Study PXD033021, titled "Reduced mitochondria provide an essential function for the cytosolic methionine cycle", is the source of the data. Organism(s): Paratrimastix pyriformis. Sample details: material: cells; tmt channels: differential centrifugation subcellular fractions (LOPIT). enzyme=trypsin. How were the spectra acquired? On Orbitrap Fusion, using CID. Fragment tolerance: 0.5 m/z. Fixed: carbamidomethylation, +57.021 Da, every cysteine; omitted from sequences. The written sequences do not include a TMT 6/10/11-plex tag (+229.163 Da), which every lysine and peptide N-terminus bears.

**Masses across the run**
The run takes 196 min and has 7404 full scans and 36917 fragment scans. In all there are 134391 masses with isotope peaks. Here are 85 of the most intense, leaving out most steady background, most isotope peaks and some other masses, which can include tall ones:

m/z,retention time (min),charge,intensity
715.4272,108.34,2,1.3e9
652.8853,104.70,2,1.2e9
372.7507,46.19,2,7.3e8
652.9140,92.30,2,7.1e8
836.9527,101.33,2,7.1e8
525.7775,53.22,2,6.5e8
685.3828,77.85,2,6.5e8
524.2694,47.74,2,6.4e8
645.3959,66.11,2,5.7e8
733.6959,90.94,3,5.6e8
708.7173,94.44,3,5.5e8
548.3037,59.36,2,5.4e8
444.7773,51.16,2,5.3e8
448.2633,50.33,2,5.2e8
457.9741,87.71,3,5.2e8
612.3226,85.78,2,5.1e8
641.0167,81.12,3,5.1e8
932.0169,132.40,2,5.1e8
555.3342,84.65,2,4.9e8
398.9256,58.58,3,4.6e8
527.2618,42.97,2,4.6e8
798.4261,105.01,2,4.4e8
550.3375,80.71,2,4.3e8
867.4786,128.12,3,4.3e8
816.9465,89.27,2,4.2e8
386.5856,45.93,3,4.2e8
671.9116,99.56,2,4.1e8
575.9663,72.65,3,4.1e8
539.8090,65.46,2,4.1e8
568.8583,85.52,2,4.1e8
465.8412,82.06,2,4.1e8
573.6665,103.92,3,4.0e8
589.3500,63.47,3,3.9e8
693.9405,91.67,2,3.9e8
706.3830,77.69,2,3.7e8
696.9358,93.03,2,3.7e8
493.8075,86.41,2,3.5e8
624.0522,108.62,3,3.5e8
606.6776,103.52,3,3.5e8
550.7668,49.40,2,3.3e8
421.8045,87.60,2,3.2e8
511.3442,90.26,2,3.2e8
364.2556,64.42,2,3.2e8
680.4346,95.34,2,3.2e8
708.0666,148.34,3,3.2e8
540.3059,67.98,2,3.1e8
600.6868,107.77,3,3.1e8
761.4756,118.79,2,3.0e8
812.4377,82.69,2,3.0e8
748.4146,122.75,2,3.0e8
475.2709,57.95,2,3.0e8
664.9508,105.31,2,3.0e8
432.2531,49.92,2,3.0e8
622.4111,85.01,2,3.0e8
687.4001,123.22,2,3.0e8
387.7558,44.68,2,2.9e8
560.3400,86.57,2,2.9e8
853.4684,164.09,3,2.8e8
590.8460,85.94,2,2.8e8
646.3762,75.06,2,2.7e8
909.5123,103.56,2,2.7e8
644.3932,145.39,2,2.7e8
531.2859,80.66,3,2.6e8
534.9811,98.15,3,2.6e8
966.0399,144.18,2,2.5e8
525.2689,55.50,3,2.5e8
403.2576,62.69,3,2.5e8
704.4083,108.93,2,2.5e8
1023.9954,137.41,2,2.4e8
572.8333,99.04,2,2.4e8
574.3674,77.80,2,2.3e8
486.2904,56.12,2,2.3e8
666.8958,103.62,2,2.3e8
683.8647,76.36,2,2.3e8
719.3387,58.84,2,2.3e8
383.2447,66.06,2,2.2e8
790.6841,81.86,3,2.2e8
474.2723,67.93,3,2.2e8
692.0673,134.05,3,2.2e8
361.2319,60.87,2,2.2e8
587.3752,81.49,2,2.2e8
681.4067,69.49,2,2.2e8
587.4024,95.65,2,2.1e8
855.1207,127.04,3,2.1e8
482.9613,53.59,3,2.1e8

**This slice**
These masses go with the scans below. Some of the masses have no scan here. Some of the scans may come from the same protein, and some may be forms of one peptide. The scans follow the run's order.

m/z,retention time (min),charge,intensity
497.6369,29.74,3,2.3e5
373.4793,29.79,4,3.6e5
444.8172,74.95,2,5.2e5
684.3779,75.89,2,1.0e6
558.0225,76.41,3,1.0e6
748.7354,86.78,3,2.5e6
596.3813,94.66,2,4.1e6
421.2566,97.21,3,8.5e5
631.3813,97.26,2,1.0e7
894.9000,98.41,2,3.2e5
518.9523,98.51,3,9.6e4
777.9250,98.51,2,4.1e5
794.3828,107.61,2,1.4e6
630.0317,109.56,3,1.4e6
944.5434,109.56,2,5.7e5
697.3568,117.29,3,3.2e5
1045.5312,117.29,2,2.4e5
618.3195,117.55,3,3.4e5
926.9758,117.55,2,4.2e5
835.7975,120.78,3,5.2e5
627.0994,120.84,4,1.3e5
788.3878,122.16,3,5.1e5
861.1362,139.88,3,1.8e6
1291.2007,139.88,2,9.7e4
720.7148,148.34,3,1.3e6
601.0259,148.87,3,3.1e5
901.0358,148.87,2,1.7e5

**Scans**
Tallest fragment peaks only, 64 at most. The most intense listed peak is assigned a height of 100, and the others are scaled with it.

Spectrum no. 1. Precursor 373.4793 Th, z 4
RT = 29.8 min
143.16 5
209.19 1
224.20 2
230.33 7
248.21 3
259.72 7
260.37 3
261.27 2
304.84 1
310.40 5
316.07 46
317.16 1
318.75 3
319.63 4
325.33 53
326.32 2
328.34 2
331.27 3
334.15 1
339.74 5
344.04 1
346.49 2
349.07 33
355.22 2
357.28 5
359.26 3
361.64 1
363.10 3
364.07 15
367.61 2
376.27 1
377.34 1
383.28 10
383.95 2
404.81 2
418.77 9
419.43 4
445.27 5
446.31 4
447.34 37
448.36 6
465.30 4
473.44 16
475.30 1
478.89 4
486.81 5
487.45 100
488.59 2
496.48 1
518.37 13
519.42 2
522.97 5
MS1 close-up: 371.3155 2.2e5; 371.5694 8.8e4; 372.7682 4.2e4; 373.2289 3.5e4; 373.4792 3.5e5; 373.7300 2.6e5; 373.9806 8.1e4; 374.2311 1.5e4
Fragment matches: 447.34 y2; 518.37 y3; 364.07 y5^2; 383.28 b4^2; 418.77 b5^2; 487.45 b6^2; 325.33 b6^3; 349.07 b7^3; 448.36 y2+i; 519.42 y3+i
Assignment: RLHEAHAAK, probability 99%

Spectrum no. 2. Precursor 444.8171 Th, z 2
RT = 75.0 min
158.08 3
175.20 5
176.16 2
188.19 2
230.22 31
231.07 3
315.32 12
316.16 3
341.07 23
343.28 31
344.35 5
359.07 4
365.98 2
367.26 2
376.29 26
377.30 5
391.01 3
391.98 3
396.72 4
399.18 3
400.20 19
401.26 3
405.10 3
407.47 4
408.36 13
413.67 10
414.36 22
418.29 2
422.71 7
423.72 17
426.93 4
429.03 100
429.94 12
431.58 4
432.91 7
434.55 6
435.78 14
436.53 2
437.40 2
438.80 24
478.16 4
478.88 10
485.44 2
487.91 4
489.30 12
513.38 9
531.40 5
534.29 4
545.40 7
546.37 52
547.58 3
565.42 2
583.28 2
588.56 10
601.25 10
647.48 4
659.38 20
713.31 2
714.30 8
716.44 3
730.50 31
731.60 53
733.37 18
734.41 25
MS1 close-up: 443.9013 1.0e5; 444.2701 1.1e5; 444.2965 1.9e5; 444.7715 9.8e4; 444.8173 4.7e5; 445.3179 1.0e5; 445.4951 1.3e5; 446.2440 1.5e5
Fragment matches: nothing assigned
Assignment: unassigned

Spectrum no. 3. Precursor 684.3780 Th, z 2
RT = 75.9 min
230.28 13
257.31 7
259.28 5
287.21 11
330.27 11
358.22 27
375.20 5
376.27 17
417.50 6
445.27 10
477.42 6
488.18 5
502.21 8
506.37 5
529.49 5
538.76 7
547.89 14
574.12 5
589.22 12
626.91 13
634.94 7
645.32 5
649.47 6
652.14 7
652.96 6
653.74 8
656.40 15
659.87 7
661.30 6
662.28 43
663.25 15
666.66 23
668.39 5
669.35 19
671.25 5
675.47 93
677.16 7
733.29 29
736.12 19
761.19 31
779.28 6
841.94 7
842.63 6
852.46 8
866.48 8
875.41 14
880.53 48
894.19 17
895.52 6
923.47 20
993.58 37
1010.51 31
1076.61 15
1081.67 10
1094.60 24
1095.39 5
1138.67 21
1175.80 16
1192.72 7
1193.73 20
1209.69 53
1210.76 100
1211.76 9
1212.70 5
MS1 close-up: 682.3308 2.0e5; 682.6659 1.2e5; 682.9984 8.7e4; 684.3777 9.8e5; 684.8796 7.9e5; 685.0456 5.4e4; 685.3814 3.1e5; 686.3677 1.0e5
Fragment matches: 375.20 y3; 866.48 y8; 923.47 y9; 1010.51 y10; 1081.67 y11; 287.21 b1; 358.22 b2; 445.27 b3; 502.21 b4; 589.22 b5; 733.29 b7; 880.53 b8; 993.58 b9; 1094.60 b10; 1193.73 b11; 257.31 y2-NH3; 1076.61 b10-H2O; 259.28 a1; 330.27 a2; 852.46 a8; 675.47 prec-H2O^2
Assignment: GASGSSGFLTVR, probability 99%

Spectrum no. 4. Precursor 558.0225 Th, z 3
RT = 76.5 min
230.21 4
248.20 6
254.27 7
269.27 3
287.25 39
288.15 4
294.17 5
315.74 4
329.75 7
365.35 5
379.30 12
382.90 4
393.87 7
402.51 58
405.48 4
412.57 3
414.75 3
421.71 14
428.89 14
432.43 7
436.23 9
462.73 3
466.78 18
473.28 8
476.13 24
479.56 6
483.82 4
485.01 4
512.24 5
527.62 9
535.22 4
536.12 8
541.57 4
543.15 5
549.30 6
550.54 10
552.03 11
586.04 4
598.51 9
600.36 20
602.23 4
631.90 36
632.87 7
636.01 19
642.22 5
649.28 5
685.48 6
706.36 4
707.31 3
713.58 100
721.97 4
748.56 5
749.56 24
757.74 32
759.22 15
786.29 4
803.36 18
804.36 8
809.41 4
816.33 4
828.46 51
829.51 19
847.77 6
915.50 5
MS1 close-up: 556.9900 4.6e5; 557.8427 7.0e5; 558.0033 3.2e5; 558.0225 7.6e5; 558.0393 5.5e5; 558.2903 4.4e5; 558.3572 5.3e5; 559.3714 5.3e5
Fragment matches: 402.51 y3; 757.74 b3; 379.30 b3^2; 428.89 b4^2; 479.56 b5^2; 536.12 b6^2; 600.36 b7^2; 636.01 b8^2; 749.56 b10^2
Assignment: KAVVTLEAVQR, probability 99%

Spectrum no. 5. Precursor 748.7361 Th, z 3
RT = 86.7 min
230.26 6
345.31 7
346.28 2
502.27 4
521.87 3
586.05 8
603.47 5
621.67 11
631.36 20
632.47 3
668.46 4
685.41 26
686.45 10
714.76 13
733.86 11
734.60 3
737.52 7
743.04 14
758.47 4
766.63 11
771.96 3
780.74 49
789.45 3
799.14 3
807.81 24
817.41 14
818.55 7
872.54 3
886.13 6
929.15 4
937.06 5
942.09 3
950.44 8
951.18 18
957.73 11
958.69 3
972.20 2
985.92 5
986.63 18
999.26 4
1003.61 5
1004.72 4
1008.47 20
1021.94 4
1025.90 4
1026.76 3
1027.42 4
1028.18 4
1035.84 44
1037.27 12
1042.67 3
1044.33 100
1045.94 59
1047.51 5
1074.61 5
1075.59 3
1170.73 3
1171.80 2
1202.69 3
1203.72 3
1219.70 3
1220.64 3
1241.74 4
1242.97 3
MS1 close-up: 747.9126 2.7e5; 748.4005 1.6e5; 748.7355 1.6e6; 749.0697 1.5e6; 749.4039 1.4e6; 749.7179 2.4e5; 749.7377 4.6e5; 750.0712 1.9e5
Fragment matches: 345.31 y3; 685.41 y6; 1042.67 y7; 521.87 y7^2; 1170.73 y8; 586.05 y8^2; 1241.74 y9; 621.67 y9^2; 714.76 y10^2; 807.81 y11^2; 929.15 y13^2; 957.73 y14^2; 502.27 b3; 631.36 b4; 817.41 b5; 1003.61 b6; 1074.61 b7; 1202.69 b8; 780.74 b9^2; 886.13 b11^2; 1035.84 b14^2; 668.46 y6-NH3; 743.04 prec-H2O^3; 632.47 b4+i; 686.45 y6+i; 818.55 b5+i; 1075.59 b7+i; 1171.80 y8+i; 1203.72 b8+i
Assignment: TGNEWWAQKPNEAVR, probability 99%

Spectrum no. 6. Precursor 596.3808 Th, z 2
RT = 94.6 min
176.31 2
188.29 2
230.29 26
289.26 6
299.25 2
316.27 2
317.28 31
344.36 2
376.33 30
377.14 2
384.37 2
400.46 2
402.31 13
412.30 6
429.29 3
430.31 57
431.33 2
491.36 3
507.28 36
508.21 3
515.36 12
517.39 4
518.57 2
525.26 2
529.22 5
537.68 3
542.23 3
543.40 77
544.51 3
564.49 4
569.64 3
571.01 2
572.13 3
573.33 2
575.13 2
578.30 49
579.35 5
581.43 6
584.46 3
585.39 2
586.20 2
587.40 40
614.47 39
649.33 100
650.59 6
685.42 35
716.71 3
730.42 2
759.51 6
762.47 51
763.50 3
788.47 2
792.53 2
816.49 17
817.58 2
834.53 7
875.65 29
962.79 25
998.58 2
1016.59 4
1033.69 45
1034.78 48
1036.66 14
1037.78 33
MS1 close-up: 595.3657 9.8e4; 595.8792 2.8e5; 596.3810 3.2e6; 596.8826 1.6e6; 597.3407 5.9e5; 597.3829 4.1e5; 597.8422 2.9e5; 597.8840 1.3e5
Fragment matches: 376.33 y1; 507.28 y2; 578.30 y3; 649.33 y4; 762.47 y5; 875.65 y6; 317.28 b1; 430.31 b2; 543.40 b3; 614.47 b4; 685.42 b5; 816.49 b6; 412.30 b2-H2O; 289.26 a1; 402.31 a2; 515.36 a3; 788.47 a6; 587.40 prec-H2O^2; 377.14 y1+i; 431.33 b2+i; 508.21 y2+i; 544.51 b3+i; 579.35 y3+i; 763.50 y5+i; 817.58 b6+i
Assignment: SLIAAMK, probability 99%

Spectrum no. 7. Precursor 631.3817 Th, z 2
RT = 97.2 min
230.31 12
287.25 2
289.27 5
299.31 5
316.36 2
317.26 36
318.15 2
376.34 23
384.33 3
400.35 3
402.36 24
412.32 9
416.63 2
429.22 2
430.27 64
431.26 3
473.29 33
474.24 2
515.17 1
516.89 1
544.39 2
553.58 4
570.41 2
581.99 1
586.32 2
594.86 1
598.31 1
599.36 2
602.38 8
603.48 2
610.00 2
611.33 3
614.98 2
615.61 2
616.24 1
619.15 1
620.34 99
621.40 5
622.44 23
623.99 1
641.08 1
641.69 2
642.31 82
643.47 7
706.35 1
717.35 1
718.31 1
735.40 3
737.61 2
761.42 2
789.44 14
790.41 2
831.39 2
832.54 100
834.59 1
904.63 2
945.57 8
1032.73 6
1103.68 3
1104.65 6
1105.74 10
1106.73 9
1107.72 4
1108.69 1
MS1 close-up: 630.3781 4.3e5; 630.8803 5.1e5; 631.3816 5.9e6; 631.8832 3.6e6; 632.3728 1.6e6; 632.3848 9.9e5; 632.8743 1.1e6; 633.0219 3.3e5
Fragment matches: 376.34 y1; 473.29 y2; 620.34 y3; 735.40 y4; 832.54 y5; 945.57 y6; 317.26 b1; 430.27 b2; 642.31 b4; 789.44 b5; 602.38 y3-H2O; 412.32 b2-H2O; 289.27 a1; 402.36 a2; 622.44 prec-H2O^2; 431.26 b2+i; 474.24 y2+i; 621.40 y3+i; 643.47 b4+i; 790.41 b5+i
Assignment: SIPDFPK, probability 99%

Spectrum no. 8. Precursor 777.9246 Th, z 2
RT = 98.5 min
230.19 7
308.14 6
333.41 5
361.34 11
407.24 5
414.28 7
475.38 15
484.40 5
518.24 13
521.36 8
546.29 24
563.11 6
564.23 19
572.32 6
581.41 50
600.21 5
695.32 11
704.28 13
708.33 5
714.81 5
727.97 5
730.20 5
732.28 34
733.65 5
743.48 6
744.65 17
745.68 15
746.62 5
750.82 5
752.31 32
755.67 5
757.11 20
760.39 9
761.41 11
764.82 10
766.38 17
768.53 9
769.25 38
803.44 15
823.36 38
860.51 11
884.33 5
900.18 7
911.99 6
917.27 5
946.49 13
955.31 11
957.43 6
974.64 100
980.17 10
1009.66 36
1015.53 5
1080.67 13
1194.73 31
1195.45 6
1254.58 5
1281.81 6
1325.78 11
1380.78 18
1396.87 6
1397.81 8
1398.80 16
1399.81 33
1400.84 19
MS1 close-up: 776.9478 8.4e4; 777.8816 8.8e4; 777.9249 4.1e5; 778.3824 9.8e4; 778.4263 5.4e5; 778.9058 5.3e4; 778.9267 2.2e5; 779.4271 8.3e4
Fragment matches: 484.40 y4; 581.41 y5; 695.32 y6; 752.31 y7; 823.36 y8; 1009.66 y9; 1080.67 y10; 1194.73 y11; 361.34 b1; 475.38 b2; 546.29 b3; 732.28 b4; 803.44 b5; 860.51 b6; 974.64 b7; 1281.81 b10; 1380.78 b11; 957.43 b7-NH3; 333.41 a1; 518.24 a3; 704.28 a4; 946.49 a7; 769.25 prec-H2O^2
Assignment: MNAWAGNPPIVR, probability 99%

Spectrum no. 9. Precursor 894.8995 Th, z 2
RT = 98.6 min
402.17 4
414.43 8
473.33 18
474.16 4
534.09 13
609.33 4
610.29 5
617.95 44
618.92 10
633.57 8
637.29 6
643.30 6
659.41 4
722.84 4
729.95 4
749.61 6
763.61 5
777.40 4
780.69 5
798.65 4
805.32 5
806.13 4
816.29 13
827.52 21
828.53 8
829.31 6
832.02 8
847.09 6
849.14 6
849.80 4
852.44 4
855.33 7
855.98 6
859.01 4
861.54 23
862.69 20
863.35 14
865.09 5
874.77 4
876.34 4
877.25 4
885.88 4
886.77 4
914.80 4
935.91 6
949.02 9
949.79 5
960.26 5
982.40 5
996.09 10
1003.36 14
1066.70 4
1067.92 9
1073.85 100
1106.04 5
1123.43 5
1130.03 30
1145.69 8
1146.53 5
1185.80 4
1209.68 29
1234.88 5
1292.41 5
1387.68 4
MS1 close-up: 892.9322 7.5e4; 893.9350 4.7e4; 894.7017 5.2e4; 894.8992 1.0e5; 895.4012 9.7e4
Fragment matches: 534.09 y4; 1387.68 y11; 402.17 b2; 805.32 y6-H2O; 863.35 y7-NH3
Assignment: GDSLFCGCEEMVR, probability 25%

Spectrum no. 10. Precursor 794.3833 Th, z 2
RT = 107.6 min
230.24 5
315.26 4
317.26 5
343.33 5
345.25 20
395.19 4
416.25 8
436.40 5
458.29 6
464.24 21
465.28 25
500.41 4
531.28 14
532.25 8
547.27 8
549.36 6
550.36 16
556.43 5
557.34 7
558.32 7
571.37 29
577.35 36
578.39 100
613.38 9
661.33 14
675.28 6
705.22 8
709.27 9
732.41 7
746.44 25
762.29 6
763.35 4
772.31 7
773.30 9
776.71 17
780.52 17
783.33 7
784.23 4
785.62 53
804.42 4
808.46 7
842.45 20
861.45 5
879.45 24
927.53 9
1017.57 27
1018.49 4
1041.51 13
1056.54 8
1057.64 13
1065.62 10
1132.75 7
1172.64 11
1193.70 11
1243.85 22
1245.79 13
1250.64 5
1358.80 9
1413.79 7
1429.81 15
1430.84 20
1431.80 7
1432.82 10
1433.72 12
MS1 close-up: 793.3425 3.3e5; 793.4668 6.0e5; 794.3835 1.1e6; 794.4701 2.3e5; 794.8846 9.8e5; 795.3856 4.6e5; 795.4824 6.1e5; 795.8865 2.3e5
Fragment matches: 395.19 y3; 709.27 y5; 780.52 y6; 927.53 y7; 464.24 y7^2; 1041.51 y8; 1172.64 y9; 1243.85 y10; 345.25 b1; 416.25 b2; 547.27 b3; 661.33 b4; 808.46 b5; 879.45 b6; 1065.62 b7; 1193.70 b8; 1250.64 b9; 1413.79 b10; 861.45 b6-H2O; 317.26 a1; 785.62 prec-H2O^2
Assignment: DAMNFAWQGYR, probability 99%

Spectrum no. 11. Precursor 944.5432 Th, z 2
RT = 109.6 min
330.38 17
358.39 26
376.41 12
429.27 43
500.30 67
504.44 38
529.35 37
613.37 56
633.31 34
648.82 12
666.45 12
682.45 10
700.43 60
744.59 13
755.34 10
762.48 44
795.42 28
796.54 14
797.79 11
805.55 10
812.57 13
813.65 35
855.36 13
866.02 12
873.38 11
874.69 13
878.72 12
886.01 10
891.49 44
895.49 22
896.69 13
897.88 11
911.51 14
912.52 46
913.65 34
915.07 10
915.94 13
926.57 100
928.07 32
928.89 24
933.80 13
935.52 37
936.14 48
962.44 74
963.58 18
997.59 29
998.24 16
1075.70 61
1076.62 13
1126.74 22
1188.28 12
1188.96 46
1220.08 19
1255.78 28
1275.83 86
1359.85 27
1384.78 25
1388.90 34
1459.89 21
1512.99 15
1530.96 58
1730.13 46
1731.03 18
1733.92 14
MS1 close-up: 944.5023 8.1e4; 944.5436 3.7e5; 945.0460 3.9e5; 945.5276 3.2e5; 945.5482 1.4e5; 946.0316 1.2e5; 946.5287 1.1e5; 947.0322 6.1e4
Fragment matches: 376.41 y1; 504.44 y2; 633.31 y3; 762.48 y4; 891.49 y5; 962.44 y6; 1075.70 y7; 1188.96 y8; 1275.83 y9; 1388.90 y10; 1459.89 y11; 1530.96 y12; 429.27 b2; 500.30 b3; 613.37 b4; 700.43 b5; 813.65 b6; 926.57 b7; 997.59 b8; 1126.74 b9; 1255.78 b10; 1384.78 b11; 744.59 y4-H2O; 682.45 b5-H2O; 795.42 b6-H2O; 330.38 a1; 358.39 b1 or y1-H2O; 1512.99 b12 or y12-H2O; 935.52 prec-H2O^2; 963.58 y6+i; 1076.62 y7+i
Assignment: QAALSLIAEEEQK, probability 99%

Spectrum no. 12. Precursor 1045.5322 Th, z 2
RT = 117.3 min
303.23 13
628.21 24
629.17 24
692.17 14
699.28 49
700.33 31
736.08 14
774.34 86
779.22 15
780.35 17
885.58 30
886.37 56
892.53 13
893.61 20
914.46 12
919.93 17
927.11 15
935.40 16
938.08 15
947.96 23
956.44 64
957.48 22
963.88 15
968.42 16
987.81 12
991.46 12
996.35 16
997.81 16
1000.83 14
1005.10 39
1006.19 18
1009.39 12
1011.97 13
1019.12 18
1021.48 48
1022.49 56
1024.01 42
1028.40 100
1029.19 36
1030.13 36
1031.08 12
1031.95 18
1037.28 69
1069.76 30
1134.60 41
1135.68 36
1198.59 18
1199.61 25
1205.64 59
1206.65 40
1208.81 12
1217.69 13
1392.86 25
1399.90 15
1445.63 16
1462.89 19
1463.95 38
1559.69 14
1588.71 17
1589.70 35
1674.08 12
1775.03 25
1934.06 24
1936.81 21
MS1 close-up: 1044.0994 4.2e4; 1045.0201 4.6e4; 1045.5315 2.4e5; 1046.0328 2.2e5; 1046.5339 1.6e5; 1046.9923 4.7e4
Fragment matches: 303.23 y3; 628.21 y6; 699.28 y7; 885.58 y8; 956.44 y9; 1069.76 y10; 1198.59 y11; 692.17 b4; 779.22 b5; 892.53 b6; 1021.48 b7; 1134.60 b8; 1205.64 b9; 1462.89 b11; 1559.69 b12; 1445.63 b11-NH3; 957.48 y9+i; 1135.68 b8+i; 1206.65 b9+i
Assignment: STCNSLELAWAPVEGAR, probability 99%

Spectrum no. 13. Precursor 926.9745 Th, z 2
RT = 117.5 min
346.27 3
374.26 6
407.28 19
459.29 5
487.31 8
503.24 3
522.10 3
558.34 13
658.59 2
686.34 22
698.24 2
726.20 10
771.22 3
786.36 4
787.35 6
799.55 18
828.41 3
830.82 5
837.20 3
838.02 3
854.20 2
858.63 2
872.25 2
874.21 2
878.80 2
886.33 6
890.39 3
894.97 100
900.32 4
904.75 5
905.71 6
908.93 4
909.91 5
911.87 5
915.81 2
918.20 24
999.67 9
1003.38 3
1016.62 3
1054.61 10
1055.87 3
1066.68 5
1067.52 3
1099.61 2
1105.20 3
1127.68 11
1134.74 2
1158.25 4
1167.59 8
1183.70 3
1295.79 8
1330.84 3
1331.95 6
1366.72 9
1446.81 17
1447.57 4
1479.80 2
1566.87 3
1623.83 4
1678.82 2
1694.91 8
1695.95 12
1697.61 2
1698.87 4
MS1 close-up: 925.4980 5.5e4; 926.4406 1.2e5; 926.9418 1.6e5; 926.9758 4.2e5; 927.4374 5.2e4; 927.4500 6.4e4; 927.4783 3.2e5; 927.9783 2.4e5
Fragment matches: 407.28 y3; 726.20 y6; 1054.61 y9; 1167.59 y10; 1295.79 y11; 1366.72 y12; 1479.80 y13; 1566.87 y14; 374.26 b2; 487.31 b3; 558.34 b4; 686.34 b5; 799.55 b6; 999.67 b8; 1127.68 b9; 1446.81 b12; 1678.82 b14; 346.27 a2; 459.29 a3; 658.59 a5; 918.20 prec-H2O^2
Assignment: GSLAQLEAQGFDMTR, probability 99%

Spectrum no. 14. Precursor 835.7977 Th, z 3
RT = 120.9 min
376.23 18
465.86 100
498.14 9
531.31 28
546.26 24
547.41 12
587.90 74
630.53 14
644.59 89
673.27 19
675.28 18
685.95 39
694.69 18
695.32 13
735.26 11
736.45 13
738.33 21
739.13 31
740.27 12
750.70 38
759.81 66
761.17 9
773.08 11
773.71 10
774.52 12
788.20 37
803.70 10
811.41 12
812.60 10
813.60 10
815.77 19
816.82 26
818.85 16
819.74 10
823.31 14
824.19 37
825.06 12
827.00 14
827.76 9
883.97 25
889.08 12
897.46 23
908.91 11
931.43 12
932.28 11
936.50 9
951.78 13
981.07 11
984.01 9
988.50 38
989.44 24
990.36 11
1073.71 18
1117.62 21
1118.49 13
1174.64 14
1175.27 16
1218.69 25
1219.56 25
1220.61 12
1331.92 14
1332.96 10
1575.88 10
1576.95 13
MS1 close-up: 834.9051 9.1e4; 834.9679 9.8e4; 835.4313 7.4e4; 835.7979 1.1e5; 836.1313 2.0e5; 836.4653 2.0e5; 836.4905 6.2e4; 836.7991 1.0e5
Fragment matches: 546.26 y5; 773.71 y7; 931.43 y9; 988.50 y10; 1117.62 y11; 1218.69 y12; 1331.92 y13; 1575.88 y15; 815.77 b3; 465.86 b4^2; 531.31 b5^2; 1174.64 b6; 587.90 b6^2; 644.59 b7^2; 759.81 b9^2; 788.20 b10^2; 816.82 b11^2; 1073.71 b16^2; 750.70 b9-H2O^2; 989.44 y10+i; 1118.49 y11+i; 1332.96 y13+i
Assignment: DKLDMLITEGGTNLSVGQR, probability 99%

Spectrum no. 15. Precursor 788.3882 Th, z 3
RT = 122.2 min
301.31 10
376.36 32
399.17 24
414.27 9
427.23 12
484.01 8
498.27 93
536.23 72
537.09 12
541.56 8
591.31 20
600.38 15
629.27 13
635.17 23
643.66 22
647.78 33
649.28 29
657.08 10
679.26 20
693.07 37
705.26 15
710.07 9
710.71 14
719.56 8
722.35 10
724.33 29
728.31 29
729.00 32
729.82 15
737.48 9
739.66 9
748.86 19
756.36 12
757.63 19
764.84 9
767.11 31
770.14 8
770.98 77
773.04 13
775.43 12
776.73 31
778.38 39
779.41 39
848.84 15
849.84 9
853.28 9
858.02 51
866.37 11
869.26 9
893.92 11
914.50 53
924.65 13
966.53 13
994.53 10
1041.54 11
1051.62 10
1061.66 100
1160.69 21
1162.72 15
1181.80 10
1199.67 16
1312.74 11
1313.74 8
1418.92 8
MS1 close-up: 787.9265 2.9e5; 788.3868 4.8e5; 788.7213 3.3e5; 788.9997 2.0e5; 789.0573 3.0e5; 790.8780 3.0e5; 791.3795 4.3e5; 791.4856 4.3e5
Fragment matches: 376.36 y1; 536.23 y2; 649.28 y3; 778.38 y4; 1051.62 y7; 719.56 y11^2; 869.26 b5; 1041.54 b7; 1199.67 b9; 600.38 b9^2; 1312.74 b10; 657.08 b10^2; 858.02 b14^2; 914.50 b15^2; 994.53 b16^2; 591.31 b9-H2O^2; 647.78 b10-H2O^2; 705.26 b11-H2O^2; 748.86 b12-H2O^2; 848.84 b14-H2O^2; 301.31 a1; 537.09 y2+i; 1313.74 b10+i
Assignment: VYDFDGDGTIDSAELCK, probability 99%

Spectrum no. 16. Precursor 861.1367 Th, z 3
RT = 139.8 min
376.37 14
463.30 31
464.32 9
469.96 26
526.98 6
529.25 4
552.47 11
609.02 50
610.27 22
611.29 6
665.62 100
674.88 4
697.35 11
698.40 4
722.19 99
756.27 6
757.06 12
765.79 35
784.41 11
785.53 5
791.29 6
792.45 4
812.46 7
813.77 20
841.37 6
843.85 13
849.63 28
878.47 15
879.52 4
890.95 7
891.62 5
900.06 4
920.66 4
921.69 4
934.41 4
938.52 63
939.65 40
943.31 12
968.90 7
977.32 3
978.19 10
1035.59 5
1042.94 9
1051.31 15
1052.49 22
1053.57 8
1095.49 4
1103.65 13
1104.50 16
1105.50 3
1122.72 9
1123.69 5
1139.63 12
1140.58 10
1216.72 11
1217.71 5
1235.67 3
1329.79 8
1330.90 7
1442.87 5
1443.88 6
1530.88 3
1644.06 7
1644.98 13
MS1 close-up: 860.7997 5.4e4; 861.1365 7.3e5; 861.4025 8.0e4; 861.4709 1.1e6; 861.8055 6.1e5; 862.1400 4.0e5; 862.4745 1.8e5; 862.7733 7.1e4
Fragment matches: 376.37 y1; 463.30 y2; 610.27 y3; 697.35 y4; 784.41 y5; 841.37 y6; 938.52 y7; 469.96 y7^2; 1052.49 y8; 526.98 y8^2; 1139.63 y9; 529.25 b3; 791.29 b5; 878.47 b6; 552.47 b8^2; 1216.72 b9; 609.02 b9^2; 1329.79 b10; 665.62 b10^2; 1442.87 b11; 722.19 b11^2; 765.79 b12^2; 1644.06 b13; 943.31 b16^2; 920.66 y7-H2O; 1035.59 y8-NH3; 1122.72 y9-NH3; 1235.67 y10-NH3; 813.77 b13-H2O^2; 1051.31 b18-H2O^2; 1103.65 b8 or b19^2; 464.32 y2+i; 611.29 y3+i; 698.40 y4+i; 785.53 y5+i; 792.45 b5+i; 879.52 b6+i; 939.65 y7+i; 1053.57 y8+i; 1123.69 y9-NH3+i; 1140.58 y9+i; 1217.71 b9+i; 1330.90 b10+i
Assignment: VAEFDSPQILLSNPGSSFSK, probability 99%

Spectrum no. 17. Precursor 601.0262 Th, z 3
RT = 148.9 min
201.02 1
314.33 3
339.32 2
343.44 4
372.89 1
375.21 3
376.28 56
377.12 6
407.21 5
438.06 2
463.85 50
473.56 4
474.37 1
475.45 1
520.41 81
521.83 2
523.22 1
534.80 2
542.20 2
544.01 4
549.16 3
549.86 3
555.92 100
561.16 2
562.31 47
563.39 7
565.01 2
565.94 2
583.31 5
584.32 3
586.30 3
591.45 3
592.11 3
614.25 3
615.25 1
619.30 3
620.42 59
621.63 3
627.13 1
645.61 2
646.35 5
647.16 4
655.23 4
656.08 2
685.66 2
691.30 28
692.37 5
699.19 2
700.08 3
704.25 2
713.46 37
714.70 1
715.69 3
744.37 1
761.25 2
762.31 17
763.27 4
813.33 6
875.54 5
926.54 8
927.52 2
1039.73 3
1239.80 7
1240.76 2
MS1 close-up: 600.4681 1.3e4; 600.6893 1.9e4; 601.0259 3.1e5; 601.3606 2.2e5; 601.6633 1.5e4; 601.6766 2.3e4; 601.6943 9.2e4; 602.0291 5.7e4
Fragment matches: 376.28 y1; 562.31 y2; 691.30 y3; 762.31 y4; 875.54 y5; 614.25 b4; 813.33 b6; 407.21 b6^2; 926.54 b7; 463.85 b7^2; 1039.73 b8; 520.41 b8^2; 555.92 b9^2; 1239.80 b10; 620.42 b10^2; 713.46 b11^2; 377.12 y1+i; 563.39 y2+i; 615.25 b4+i; 692.37 y3+i; 763.27 y4+i; 927.52 b7+i; 1240.76 b10+i
Assignment: EALAAQLLAEWK, probability 99%

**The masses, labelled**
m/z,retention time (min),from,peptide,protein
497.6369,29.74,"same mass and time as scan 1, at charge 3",RLHEAHAAK,Tail specific protease domain-containing protein (A0ABQ8UJB3)
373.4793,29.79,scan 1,RLHEAHAAK,Tail specific protease domain-containing protein (A0ABQ8UJB3)
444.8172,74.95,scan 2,no label,-
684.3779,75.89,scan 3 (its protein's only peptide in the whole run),GASGSSGFLTVR,Processing peptidase alpha subunit (A0ABQ8UBV4) (rests on one peptide)
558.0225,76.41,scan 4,KAVVTLEAVQR,Multidrug resistance-associated protein (A0ABQ8UDV7)
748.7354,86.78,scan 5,TGNEWWAQKPNEAVR,"alpha-1,2-Mannosidase (A0ABQ8UN36)"
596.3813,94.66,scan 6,SLIAAMK,Tail specific protease domain-containing protein (A0ABQ8UJB3)
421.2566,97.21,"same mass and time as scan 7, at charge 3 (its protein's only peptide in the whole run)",SIPDFPK,adenine phosphoribosyltransferase (A0ABQ8V1S0) (rests on one peptide)
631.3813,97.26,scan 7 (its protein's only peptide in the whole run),SIPDFPK,adenine phosphoribosyltransferase (A0ABQ8V1S0) (rests on one peptide)
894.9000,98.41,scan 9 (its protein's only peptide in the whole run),GDSLFCGCEEMVR (only a guess),"Uncharacterized protein (A0ABQ8UKK9), if the peptide is right (rests on one peptide)"
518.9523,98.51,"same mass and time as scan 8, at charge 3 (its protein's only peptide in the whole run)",MNAWAGNPPIVR,RNA polymerase II subunit A C-terminal domain phosphatase (A0ABQ8U335) (rests on one peptide)
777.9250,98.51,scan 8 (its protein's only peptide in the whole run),MNAWAGNPPIVR,RNA polymerase II subunit A C-terminal domain phosphatase (A0ABQ8U335) (rests on one peptide)
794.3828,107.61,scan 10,DAMNFAWQGYR,"alpha-1,2-Mannosidase (A0ABQ8UN36)"
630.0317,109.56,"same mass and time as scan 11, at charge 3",QAALSLIAEEEQK,Multidrug resistance-associated protein (A0ABQ8UDV7)
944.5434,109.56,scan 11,QAALSLIAEEEQK,Multidrug resistance-associated protein (A0ABQ8UDV7)
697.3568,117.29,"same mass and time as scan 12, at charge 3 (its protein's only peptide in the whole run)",STCNSLELAWAPVEGAR,Fibronectin type-III domain-containing protein (A0ABQ8UQI7) (rests on one peptide)
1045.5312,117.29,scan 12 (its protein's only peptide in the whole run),STCNSLELAWAPVEGAR,Fibronectin type-III domain-containing protein (A0ABQ8UQI7) (rests on one peptide)
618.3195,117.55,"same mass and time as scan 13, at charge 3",GSLAQLEAQGFDMTR,Multidrug resistance-associated protein (A0ABQ8UDV7)
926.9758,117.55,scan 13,GSLAQLEAQGFDMTR,Multidrug resistance-associated protein (A0ABQ8UDV7)
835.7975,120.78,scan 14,DKLDMLITEGGTNLSVGQR,Multidrug resistance-associated protein (A0ABQ8UDV7)
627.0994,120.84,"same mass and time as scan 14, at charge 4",DKLDMLITEGGTNLSVGQR,Multidrug resistance-associated protein (A0ABQ8UDV7)
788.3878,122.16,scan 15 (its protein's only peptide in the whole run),VYDFDGDGTIDSAELCK,Calcineurin B (A0ABQ8UNT1) (rests on one peptide)
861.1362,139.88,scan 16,VAEFDSPQILLSNPGSSFSK,Multidrug resistance-associated protein (A0ABQ8UDV7)
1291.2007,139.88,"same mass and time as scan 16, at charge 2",VAEFDSPQILLSNPGSSFSK,Multidrug resistance-associated protein (A0ABQ8UDV7)
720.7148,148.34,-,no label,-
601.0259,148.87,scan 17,EALAAQLLAEWK,Multidrug resistance-associated protein (A0ABQ8UDV7)
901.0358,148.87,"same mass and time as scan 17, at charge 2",EALAAQLLAEWK,Multidrug resistance-associated protein (A0ABQ8UDV7)

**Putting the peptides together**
- Scans 1 and 6: 2 peptides of Tail specific protease domain-containing protein (PAPYR_5995, A0ABQ8UJB3). These scans cover residues 72-78 and 266-274 of its 553 residues.
- Scans 4, 11, 13, 14, 16 and 17: 6 peptides of Multidrug resistance-associated protein (PAPYR_10096, A0ABQ8UDV7). These scans cover residues 514-525, 598-608, 812-826, 971-983, 1514-1532 and 1602-1621 of its 1640 residues.
- Scans 5 and 10: 2 peptides of alpha-1,2-Mannosidase (PAPYR_5168, A0ABQ8UN36). These scans cover residues 155-165 and 361-375 of its 472 residues.